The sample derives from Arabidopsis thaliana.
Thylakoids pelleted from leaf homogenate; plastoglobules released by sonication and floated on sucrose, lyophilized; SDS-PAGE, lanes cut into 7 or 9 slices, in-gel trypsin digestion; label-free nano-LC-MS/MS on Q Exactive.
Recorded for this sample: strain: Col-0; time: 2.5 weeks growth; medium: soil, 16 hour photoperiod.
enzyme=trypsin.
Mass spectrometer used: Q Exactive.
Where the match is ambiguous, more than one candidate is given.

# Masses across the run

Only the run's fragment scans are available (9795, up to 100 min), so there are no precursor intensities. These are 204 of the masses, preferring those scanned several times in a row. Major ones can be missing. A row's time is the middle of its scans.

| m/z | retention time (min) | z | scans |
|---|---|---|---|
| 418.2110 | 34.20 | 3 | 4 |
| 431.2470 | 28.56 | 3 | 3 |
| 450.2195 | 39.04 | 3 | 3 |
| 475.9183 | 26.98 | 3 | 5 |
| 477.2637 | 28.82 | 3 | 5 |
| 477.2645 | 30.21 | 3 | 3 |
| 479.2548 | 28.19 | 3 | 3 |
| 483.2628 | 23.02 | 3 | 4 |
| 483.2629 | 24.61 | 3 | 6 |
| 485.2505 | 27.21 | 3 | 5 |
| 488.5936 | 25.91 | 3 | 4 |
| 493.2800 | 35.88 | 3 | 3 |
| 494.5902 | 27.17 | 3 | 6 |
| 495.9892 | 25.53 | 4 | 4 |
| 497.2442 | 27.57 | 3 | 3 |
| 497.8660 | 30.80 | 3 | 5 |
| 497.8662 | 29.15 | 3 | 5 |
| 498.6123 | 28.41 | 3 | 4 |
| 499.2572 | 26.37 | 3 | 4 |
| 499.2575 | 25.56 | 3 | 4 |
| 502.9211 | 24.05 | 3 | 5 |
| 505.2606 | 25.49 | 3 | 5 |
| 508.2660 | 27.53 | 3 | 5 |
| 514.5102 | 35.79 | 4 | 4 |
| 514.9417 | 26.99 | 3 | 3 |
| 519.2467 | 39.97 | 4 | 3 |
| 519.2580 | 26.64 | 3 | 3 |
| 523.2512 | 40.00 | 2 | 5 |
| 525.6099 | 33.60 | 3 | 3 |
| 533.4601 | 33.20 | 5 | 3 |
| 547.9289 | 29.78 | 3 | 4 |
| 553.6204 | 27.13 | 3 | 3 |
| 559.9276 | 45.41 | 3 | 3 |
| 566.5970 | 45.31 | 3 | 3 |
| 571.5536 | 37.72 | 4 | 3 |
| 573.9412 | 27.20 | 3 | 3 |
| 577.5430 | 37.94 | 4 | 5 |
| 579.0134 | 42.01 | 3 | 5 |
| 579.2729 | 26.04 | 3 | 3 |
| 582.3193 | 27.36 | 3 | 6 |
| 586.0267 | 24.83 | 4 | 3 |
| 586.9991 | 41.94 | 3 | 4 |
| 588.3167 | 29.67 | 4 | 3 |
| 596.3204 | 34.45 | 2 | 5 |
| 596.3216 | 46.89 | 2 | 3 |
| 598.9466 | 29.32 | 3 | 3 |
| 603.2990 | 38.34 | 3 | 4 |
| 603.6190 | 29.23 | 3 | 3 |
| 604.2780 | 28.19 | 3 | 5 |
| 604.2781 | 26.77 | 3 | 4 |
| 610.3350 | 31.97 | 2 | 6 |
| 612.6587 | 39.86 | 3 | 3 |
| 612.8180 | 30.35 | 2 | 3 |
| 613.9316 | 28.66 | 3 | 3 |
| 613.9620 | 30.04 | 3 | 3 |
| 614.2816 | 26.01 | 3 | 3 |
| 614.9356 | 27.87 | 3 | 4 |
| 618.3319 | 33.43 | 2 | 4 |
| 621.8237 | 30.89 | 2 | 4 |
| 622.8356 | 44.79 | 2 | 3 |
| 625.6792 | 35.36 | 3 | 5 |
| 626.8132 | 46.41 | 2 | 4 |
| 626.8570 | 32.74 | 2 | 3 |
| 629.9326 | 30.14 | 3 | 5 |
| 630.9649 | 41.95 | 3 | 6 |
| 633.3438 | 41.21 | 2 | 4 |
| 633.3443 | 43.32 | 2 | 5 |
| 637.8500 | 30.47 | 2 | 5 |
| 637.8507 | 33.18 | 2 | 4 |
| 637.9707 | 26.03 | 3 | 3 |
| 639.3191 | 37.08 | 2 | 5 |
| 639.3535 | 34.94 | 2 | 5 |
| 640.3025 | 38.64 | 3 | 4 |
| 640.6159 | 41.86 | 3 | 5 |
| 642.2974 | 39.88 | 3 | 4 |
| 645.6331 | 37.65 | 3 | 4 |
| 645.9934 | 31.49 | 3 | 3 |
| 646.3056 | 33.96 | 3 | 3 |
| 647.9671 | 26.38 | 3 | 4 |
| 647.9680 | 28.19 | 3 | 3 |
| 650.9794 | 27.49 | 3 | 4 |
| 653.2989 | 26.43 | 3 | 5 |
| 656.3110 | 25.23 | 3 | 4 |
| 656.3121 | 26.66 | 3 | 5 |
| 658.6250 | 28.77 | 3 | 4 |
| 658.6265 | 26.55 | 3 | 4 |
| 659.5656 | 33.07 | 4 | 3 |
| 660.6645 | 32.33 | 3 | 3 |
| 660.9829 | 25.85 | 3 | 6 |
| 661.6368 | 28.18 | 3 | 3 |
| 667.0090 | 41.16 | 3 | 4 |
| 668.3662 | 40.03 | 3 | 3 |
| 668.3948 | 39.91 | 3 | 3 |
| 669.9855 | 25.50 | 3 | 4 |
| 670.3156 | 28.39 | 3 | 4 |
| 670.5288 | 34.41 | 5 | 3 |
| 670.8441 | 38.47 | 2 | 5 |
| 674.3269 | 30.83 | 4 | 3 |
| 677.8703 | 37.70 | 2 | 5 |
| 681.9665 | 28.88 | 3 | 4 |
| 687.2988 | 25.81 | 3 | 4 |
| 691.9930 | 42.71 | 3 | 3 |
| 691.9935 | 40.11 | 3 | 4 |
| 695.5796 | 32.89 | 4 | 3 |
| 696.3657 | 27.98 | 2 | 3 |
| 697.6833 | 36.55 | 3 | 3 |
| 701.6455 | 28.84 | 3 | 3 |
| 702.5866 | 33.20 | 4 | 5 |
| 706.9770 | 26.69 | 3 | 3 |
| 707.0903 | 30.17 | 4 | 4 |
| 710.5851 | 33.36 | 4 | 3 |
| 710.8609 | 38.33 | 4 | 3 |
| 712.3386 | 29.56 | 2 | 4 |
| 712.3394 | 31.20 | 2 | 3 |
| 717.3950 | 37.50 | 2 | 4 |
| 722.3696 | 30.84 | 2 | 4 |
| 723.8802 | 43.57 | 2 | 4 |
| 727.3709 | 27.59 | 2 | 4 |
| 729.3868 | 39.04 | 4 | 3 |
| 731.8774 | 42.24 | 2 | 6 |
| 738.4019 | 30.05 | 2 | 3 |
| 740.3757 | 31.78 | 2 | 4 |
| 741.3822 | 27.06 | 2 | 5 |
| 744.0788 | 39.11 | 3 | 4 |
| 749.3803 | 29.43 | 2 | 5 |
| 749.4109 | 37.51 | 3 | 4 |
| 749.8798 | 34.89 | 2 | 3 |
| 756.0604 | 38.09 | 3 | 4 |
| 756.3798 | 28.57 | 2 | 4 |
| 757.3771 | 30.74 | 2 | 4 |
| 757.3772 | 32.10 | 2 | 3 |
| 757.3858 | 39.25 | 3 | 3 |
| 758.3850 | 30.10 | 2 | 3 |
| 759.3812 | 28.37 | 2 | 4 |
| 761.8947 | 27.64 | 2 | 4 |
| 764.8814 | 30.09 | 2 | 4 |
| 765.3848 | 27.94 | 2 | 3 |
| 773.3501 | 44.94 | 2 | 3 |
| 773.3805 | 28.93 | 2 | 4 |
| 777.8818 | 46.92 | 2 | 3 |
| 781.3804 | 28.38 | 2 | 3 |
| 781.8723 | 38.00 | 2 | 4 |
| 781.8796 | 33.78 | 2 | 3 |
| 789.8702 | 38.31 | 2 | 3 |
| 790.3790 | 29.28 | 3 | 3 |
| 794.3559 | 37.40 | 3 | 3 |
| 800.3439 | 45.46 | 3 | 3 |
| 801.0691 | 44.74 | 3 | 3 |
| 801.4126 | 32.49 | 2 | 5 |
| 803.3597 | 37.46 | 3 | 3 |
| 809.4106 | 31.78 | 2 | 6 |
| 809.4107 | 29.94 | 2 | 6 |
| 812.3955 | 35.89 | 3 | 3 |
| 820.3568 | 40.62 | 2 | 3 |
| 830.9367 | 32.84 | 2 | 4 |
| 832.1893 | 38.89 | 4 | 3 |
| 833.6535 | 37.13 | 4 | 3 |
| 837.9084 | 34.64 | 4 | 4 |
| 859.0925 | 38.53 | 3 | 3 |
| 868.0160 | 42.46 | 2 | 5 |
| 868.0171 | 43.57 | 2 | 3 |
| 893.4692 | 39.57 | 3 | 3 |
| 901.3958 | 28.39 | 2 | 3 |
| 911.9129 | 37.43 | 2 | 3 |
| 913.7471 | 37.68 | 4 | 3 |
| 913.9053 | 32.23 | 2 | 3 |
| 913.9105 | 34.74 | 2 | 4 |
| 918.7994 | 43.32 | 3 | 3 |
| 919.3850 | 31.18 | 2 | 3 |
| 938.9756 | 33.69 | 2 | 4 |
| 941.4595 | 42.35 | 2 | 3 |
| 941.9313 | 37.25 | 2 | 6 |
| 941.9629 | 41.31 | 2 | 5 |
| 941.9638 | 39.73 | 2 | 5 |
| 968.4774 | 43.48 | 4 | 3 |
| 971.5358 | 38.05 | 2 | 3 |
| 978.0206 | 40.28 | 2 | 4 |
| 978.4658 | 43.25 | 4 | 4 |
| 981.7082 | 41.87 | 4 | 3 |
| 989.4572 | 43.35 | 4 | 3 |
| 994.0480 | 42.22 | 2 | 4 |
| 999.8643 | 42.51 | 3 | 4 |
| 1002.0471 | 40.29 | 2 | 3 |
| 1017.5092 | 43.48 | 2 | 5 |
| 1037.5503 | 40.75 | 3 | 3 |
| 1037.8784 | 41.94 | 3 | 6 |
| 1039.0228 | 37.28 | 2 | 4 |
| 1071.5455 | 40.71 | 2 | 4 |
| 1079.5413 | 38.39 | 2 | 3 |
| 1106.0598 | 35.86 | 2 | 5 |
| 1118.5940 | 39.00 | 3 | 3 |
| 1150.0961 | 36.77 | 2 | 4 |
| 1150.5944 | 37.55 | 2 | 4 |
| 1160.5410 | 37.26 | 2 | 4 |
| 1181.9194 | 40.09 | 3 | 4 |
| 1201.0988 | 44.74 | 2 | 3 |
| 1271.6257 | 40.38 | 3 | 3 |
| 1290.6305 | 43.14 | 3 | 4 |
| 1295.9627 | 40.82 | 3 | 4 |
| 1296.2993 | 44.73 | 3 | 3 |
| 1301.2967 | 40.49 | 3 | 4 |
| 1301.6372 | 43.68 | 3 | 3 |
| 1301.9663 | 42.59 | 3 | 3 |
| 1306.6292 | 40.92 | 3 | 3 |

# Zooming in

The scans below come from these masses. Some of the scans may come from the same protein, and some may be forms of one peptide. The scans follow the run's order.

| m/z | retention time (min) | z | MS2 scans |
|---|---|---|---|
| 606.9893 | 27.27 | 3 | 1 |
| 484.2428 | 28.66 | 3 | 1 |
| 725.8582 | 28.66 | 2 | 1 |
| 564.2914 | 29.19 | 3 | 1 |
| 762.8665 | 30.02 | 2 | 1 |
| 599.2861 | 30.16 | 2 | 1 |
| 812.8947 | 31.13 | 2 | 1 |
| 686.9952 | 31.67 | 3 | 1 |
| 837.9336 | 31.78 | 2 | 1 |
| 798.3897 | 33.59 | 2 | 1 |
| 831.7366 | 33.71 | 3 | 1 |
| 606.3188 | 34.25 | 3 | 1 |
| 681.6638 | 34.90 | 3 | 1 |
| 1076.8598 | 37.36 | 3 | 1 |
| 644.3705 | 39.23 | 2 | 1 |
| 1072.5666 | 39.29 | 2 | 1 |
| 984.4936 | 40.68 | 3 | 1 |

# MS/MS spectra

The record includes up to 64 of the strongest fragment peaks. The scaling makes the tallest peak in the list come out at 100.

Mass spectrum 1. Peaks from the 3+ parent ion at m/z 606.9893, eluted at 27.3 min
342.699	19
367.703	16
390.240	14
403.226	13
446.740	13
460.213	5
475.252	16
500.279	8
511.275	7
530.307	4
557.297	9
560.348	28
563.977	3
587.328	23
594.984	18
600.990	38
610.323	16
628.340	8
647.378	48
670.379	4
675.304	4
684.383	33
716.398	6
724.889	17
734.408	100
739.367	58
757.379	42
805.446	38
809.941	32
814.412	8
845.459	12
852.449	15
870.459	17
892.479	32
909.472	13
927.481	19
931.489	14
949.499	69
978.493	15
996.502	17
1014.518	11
Marked peaks: y3 (390.240), y5 (560.348), y6 (647.378), y7 (734.408), y7++ (367.703), y8 (805.446), y8++ (403.226), y9 (892.479), y9++ (446.740), y10 (949.499), y10++ (475.252), y14++ (724.889), y16++ (809.941), y17++ (845.459), y17+++ (563.977), b6 (628.340), b7 (757.379), b8 (870.459), b9 (927.481), b10 (1014.518), y7-H2O (716.398), y10-H2O (931.489), b6-H2O (610.323), b7-H2O (739.367), b8-H2O (852.449), b9-H2O (909.472), b10-H2O (996.502), parent-H2O+++ (600.990)
First choice: EAGLKEEIGSASSGIDKK (99%)
Source protein: 6-phosphogluconate dehydrogenase, decarboxylating 1, chloroplastic (PGD1, Q9SH69)

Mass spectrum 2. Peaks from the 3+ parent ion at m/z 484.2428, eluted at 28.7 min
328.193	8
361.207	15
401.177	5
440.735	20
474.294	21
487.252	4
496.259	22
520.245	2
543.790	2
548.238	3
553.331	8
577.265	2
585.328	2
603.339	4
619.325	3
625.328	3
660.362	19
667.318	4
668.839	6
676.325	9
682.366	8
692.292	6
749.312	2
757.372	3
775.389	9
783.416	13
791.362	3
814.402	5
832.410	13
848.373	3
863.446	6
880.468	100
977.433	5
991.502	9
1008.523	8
Marked peaks: y3 (361.207), y4 (474.294), y5 (603.339), y6 (660.362), y7 (775.389), y8 (832.410), b6 (676.325), b7 (791.362), b9 (977.433), y5-H2O (585.328), y7-H2O (757.372), y8-H2O (814.402), y12-H2O++ (667.318), internal-KDEF (520.245)
First choice: VKDEFGDGELVDK (99%)
Source protein: 6-phosphogluconate dehydrogenase, decarboxylating 1, chloroplastic (PGD1, Q9SH69)
Further peaks fit a co-eluting peptide: VLDIQPTEIHQR (3+, m/z 483.60): y5 (682.366), y6 (783.416), y7 (880.468), y8 (1008.523)

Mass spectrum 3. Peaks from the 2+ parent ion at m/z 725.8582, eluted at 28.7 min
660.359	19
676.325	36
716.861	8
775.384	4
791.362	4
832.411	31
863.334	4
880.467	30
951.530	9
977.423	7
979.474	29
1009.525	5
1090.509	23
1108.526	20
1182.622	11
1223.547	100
The same neutral mass as scan 2, at another charge and at about the same time. Shared peaks include that scan's b6, b7, b9, y6, y7 and y8.
Marked peaks: y6 (660.359), y7 (775.384), y8 (832.411), y9 (979.474), y10 (1108.526), y11 (1223.547), b6 (676.325), b7 (791.362), b9 (977.423), b10 (1090.509), parent-H2O++ (716.861)
First choice: VKDEFGDGELVDK (99%)
Source protein: 6-phosphogluconate dehydrogenase, decarboxylating 1, chloroplastic (PGD1, Q9SH69)

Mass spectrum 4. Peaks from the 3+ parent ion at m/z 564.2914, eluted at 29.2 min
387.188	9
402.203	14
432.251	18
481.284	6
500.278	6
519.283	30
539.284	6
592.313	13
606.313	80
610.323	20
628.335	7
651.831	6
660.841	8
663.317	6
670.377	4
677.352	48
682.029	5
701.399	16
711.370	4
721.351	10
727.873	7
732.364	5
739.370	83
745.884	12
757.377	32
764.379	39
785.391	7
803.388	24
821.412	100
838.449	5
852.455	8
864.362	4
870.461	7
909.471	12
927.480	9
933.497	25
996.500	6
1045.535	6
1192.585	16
Compared with scan 1, this peptide measures about 128.09 Da lighter. Recurring here: scan 1's b6, b7, b8 and b9. Shifted by that mass: that scan's y5 to 432.251 (y4 here), y6 to 519.283 (y5 here), y7 to 606.313 (y6 here), y8 to 677.352 (y7 here), y9 to 764.379 (y8 here).
Marked peaks: y4 (432.251), y5 (519.283), y6 (606.313), y7 (677.352), y8 (764.379), y9 (821.412), y12 (1192.585), y13++ (660.841), y15++ (745.884), b6 (628.335), b7 (757.377), b8 (870.461), b9 (927.480), y9-H2O (803.388), y9-H2O++ (402.203), y11-H2O (1045.535), y13-H2O++ (651.831), b5-H2O (481.284), b6-H2O (610.323), b7-H2O (739.370), b8-H2O (852.455), b9-H2O (909.471), b10-H2O (996.500), internal-KEE (387.188), internal-LKEE (500.278)
First choice: EAGLKEEIGSASSGIDK (99%)
Source protein: 6-phosphogluconate dehydrogenase, decarboxylating 1, chloroplastic (PGD1, Q9SH69)

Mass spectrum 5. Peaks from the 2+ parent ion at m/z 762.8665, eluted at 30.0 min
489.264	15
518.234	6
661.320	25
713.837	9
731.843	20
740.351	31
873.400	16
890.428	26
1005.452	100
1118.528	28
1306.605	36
Marked peaks: y5 (489.264), y7 (661.320), y9 (890.428), y10 (1005.452), y11 (1118.528), y13 (1306.605), y9-NH3 (873.400)
First choice: AFSTLDQTGDVAGDK (90%)
Source protein: hypothetical protein (AT9943_LOCUS14067, A0A7G2ESL0)

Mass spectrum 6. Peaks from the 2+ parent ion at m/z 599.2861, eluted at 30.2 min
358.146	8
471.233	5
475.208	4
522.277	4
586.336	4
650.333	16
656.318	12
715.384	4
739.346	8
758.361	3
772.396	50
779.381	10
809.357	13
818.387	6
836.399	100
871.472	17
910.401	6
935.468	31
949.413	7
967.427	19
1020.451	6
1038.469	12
Marked peaks: y4 (522.277), y5 (650.333), y6 (779.381), y7 (836.399), y8 (935.468), y5-CH4SO (586.336), y7-CH4SO (772.396), y7-H2O (818.387), y8-CH4SO (871.472)
First choice: DFVGEQM(ox)SLR (99%)
Source protein: Glutathione reductase, chloroplastic (EMB2360, P42770)
Further peaks fit a co-eluting peptide: GHYLNATAGTC(cam)EEMIK (3+, m/z 598.95): b6 (656.318), y6 (809.357), y8 (967.427), y9 (1038.469)

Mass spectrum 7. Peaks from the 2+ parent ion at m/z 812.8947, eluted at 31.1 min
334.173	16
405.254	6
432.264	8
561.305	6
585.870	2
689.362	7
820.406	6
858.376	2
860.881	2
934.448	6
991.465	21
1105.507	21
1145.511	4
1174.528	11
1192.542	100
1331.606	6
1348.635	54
Marked peaks: y4 (432.264), y5 (561.305), y6 (689.362), y7 (820.406), y8 (934.448), y9 (991.465), y10 (1105.507), y11 (1192.542), y13 (1348.635), b3 (334.173), y11-H2O (1174.528), y13-NH3 (1331.606)
First choice: YLGVSNGNMQEGSLR (99%)
Source protein: Glutamyl-tRNA(Gln) amidotransferase subunit B, chloroplastic/mitochondrial (GATB, Q9FV81)

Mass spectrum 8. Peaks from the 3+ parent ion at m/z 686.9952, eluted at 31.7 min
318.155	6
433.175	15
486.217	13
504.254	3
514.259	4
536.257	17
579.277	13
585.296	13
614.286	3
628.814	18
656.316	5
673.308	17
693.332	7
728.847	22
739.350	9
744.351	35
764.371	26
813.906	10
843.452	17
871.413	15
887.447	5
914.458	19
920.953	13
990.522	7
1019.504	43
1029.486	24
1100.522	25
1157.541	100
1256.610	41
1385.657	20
Marked peaks: y5 (536.257), y6 (673.308), y7 (744.351), y9 (914.458), y10 (1029.486), y11 (1100.522), y12 (1157.541), y12++ (579.277), y13 (1256.610), y13++ (628.814), y14 (1385.657), y14++ (693.332), y15++ (728.847), y16++ (764.371), y17++ (813.906), y18++ (871.413), y19++ (920.953), b4 (433.175), b7-H2O (656.316)
First choice: AM(ox)VDVAAEVGADAVAHGC(pam)TGK (70%)
Source protein: Argininosuccinate synthase, chloroplastic (At4g24830, Q9SZX3), if the peptide is right

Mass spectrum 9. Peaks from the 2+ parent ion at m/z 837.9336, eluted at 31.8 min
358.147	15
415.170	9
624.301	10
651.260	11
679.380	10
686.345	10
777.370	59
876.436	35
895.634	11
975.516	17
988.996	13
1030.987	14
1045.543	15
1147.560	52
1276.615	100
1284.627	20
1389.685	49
Marked peaks: y7 (777.370), y8 (876.436), y9 (975.516), y11 (1147.560), y12 (1276.615), y13 (1389.685), y13-H2O++ (686.345)
First choice: TAIIEGDVVGGTC(cam)VNR(me) (35%)
Source protein: Dihydrolipoyl dehydrogenase 2, chloroplastic (LPD2, F4JLP5) (or a close relative), if the peptide is right

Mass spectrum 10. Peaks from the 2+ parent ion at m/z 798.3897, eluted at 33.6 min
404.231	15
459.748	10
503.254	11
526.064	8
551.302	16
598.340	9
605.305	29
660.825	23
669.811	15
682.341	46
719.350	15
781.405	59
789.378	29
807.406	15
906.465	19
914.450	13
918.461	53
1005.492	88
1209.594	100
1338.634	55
Marked peaks: y4 (404.231), y5 (551.302), y6 (682.341), y7 (781.405), y8 (918.461), y9 (1005.492), y9++ (503.254), y11 (1209.594), y11++ (605.305), y12 (1338.634), y12++ (669.811), y13++ (719.350), b9 (914.450), y12-H2O++ (660.825), parent-H2O++ (789.378)
First choice: GTVEGFSHVMFATGR (99%)
Source protein: Glutathione reductase, chloroplastic (EMB2360, P42770)

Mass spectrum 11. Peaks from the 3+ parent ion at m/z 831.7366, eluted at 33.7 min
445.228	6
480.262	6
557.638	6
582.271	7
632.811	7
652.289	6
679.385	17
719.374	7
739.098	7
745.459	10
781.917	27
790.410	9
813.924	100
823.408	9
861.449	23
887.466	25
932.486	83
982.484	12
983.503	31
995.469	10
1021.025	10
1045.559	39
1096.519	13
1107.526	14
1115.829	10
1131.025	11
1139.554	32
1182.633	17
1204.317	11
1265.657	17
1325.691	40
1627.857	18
Marked peaks: y6 (719.374), y7 (790.410), y8 (861.449), y9 (932.486), y11 (1182.633), y15++ (813.924), y16++ (887.466), y21++ (1139.554), b21-H2O++ (1107.526), internal-PTVM(ox)H (582.271)
First choice: SQSSNDTFPTVM(ox)HIAAATEINSR (90%)
Source protein: Fumarate hydratase 1, mitochondrial (FUM1, P93033)

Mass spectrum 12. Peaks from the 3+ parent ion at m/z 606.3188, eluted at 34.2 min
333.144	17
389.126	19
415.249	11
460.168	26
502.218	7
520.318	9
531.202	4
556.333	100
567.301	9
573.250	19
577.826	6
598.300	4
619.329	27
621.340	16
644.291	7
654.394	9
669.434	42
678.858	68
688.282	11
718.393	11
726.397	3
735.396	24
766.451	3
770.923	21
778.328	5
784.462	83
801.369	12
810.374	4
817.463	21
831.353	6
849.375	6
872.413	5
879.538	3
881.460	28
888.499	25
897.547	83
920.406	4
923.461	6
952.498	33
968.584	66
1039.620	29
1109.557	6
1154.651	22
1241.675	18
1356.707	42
Marked peaks: y6 (669.434), y7 (784.462), y8 (897.547), y9 (968.584), y10 (1039.620), y10++ (520.318), y11 (1154.651), y11++ (577.826), y12 (1241.675), y12++ (621.340), y13 (1356.707), y13++ (678.858), y14++ (735.396), y15++ (770.923), b7 (778.328), b8 (849.375), b9 (920.406), y7-H2O (766.451), y8-H2O (879.538), y14-H2O++ (726.397), b8-H2O (831.353)
First choice: EFAIDSDAALDLPSKPK (99%)
Source protein: Glutathione reductase, chloroplastic (EMB2360, P42770)

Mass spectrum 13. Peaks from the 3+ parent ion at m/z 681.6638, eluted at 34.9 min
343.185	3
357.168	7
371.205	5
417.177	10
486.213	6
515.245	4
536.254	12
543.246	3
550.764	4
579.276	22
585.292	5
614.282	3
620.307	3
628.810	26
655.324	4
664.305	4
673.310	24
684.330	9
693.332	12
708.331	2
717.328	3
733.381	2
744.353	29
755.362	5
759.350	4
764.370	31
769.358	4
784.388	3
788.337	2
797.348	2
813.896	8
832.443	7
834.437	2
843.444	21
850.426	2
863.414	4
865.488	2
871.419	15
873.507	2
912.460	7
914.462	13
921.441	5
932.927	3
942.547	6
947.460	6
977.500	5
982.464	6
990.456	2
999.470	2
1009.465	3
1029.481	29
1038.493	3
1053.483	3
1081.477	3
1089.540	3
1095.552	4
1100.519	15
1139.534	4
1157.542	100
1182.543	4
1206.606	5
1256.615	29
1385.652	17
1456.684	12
Marked peaks: y5 (536.254), y6 (673.310), y7 (744.353), y9 (914.462), y10 (1029.481), y10++ (515.245), y11 (1100.519), y11++ (550.764), y12 (1157.542), y12++ (579.276), y13 (1256.615), y13++ (628.810), y14 (1385.652), y14++ (693.332), y15 (1456.684), y16++ (764.370), y17++ (813.896), y18++ (871.419), b4 (417.177), y12-H2O (1139.534), y14-H2O++ (684.330), y16-H2O++ (755.362), b8-H2O (769.358), b13-H2O (1182.543)
First choice: AMVDVAAEVGADAVAHGC(pam)TGK (70%)
Source protein: Argininosuccinate synthase, chloroplastic (At4g24830, Q9SZX3), if the peptide is right

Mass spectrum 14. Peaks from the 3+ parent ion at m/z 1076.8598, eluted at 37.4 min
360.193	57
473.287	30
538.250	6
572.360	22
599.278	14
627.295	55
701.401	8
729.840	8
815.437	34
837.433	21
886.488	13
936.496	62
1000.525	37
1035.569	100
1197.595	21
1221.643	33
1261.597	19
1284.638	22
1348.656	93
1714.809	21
Marked peaks: y3 (360.193), y4 (473.287), y5 (572.360), y6 (701.401), y7 (815.437), y8 (886.488), y9 (1000.525), y11 (1261.597), y12 (1348.656), b5 (627.295), b7 (837.433), b8 (936.496), b9 (1035.569), b10 (1221.643), y12-CH4SO (1284.638), y13-H2O++ (729.840)
First choice: LNDHFPLVVWQTGSGTQSNM(ox)NANEVIANR (90%)
Source protein: Fumarate hydratase 1, mitochondrial (FUM1, P93033) (or a close relative)

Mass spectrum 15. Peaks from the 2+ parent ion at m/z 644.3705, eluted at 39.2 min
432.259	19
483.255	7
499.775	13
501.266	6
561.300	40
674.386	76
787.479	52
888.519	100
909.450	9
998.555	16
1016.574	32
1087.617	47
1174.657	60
Marked peaks: y4 (432.259), y5 (561.300), y6 (674.386), y7 (787.479), y8 (888.519), y9 (1016.574), y10 (1087.617), y11 (1174.657), b5 (501.266), y9-H2O (998.555), b5-H2O (483.255)
First choice: ISAQTLLEAVSR (99%)
Source protein: phosphoglucomutase (alpha-D-glucose-1,6-bisphosphate-dependent) (At5g17530, A0A1P8BGI7)

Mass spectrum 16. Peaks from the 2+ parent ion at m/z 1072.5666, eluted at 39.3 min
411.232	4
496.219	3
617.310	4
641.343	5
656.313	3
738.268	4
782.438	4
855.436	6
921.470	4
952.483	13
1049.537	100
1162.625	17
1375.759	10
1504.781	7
Marked peaks: y7 (855.436), y8 (952.483), y9 (1049.537), y10 (1162.625), y13 (1375.759), b4 (411.232), b6 (641.343)
First choice: IAEPVMGAGGVIPPPATYFEK (90%)
Source protein: Gamma-aminobutyrate transaminase POP2, mitochondrial (POP2, Q94CE5)

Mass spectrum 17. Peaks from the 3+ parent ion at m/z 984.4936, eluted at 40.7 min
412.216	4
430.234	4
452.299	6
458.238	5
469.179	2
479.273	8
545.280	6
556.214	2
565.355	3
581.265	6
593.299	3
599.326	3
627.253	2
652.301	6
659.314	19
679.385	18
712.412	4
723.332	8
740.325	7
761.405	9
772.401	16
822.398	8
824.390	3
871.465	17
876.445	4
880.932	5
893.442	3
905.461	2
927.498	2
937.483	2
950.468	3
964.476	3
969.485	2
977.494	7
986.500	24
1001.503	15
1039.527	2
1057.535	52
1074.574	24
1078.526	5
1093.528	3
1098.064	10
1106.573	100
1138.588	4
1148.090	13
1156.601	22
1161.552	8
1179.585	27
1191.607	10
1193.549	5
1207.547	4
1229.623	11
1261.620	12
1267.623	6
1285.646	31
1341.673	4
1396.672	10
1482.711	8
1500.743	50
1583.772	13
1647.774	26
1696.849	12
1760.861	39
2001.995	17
Marked peaks: y4 (458.238), y5 (545.280), y6 (659.314), y7 (772.401), y8 (871.465), y9 (986.500), y10 (1057.535), y11 (1156.601), y12 (1285.646), y14 (1500.743), y15 (1647.774), y15++ (824.390), y16 (1760.861), y16++ (880.932), y17++ (937.483), y19 (2001.995), y19++ (1001.503), y21++ (1106.573), y23++ (1261.620), b5 (430.234), b6 (593.299), b7 (740.325), b9 (950.468), b11 (1078.526), b12 (1191.607), y9-NH3 (969.485), y10-H2O (1039.527), y11-H2O (1138.588), y12-H2O (1267.623), y13-NH3 (1396.672), y14-H2O (1482.711), y15-CH4SO (1583.772), y16-CH4SO (1696.849), y18-NH3++ (964.476), y21-CH4SO++ (1074.574), y21-NH3++ (1098.064), y23-CH4SO++ (1229.623), b5-H2O (412.216), internal-SAYM(ox) (469.179)
First choice: ALSSAYM(ox)PIGAILM(ox)SQEVADVINSHSSK (99%)
Source protein: Gamma-aminobutyrate transaminase POP2, mitochondrial (POP2, Q94CE5)

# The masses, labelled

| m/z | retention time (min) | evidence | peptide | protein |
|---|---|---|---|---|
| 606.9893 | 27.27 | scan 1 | EAGLKEEIGSASSGIDKK | PGD1 |
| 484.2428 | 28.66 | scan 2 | VKDEFGDGELVDK | PGD1 |
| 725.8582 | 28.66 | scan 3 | VKDEFGDGELVDK | PGD1 |
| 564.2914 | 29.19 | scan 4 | EAGLKEEIGSASSGIDK | PGD1 |
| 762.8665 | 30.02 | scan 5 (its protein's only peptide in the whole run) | AFSTLDQTGDVAGDK | hypothetical protein (A0A7G2ESL0) (rests on one peptide) |
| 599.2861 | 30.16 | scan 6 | DFVGEQM(ox)SLR | EMB2360 |
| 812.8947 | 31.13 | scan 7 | YLGVSNGNMQEGSLR | GATB |
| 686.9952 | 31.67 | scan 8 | AM(ox)VDVAAEVGADAVAHGC(pam)TGK (uncertain) | At4g24830, if the peptide is right |
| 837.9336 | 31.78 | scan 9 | TAIIEGDVVGGTC(cam)VNR(me) (only a guess) | LPD2 (or a close relative), if the peptide is right |
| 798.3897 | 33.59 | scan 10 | GTVEGFSHVMFATGR | EMB2360 |
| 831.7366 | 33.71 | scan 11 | SQSSNDTFPTVM(ox)HIAAATEINSR | FUM1 |
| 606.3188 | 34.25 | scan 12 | EFAIDSDAALDLPSKPK | EMB2360 |
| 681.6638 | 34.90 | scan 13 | AMVDVAAEVGADAVAHGC(pam)TGK (uncertain) | At4g24830, if the peptide is right |
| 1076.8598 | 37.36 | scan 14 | LNDHFPLVVWQTGSGTQSNM(ox)NANEVIANR | FUM1 (or a close relative) |
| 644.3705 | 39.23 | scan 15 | ISAQTLLEAVSR | phosphoglucomutase (alpha-D-glucose-1,6-bisphosphate-dependent) (A0A1P8BGI7) |
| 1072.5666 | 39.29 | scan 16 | IAEPVMGAGGVIPPPATYFEK | POP2 |
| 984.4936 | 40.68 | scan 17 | ALSSAYM(ox)PIGAILM(ox)SQEVADVINSHSSK | POP2 |

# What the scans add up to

- Scans 1, 2, 3 and 4: 3 peptides of 6-phosphogluconate dehydrogenase, decarboxylating 1, chloroplastic (PGD1, Q9SH69). These scans cover residues 246-258 and 311-328 of its 487 residues.
- Scans 6, 10 and 12: 3 peptides of Glutathione reductase, chloroplastic (EMB2360, P42770). These scans cover residues 245-261, 305-314 and 342-356 of its 565 residues.
- Scans 11 and 14: 2 peptides of Fumarate hydratase 1, mitochondrial (FUM1, P93033). These scans cover residues 114-142 and 165-187 of its 492 residues. 1 of the peptides could also come from a close relative.
- Scans 16 and 17: 2 peptides of Gamma-aminobutyrate transaminase POP2, mitochondrial (POP2, Q94CE5). These scans cover residues 263-283 and 328-355 of its 504 residues.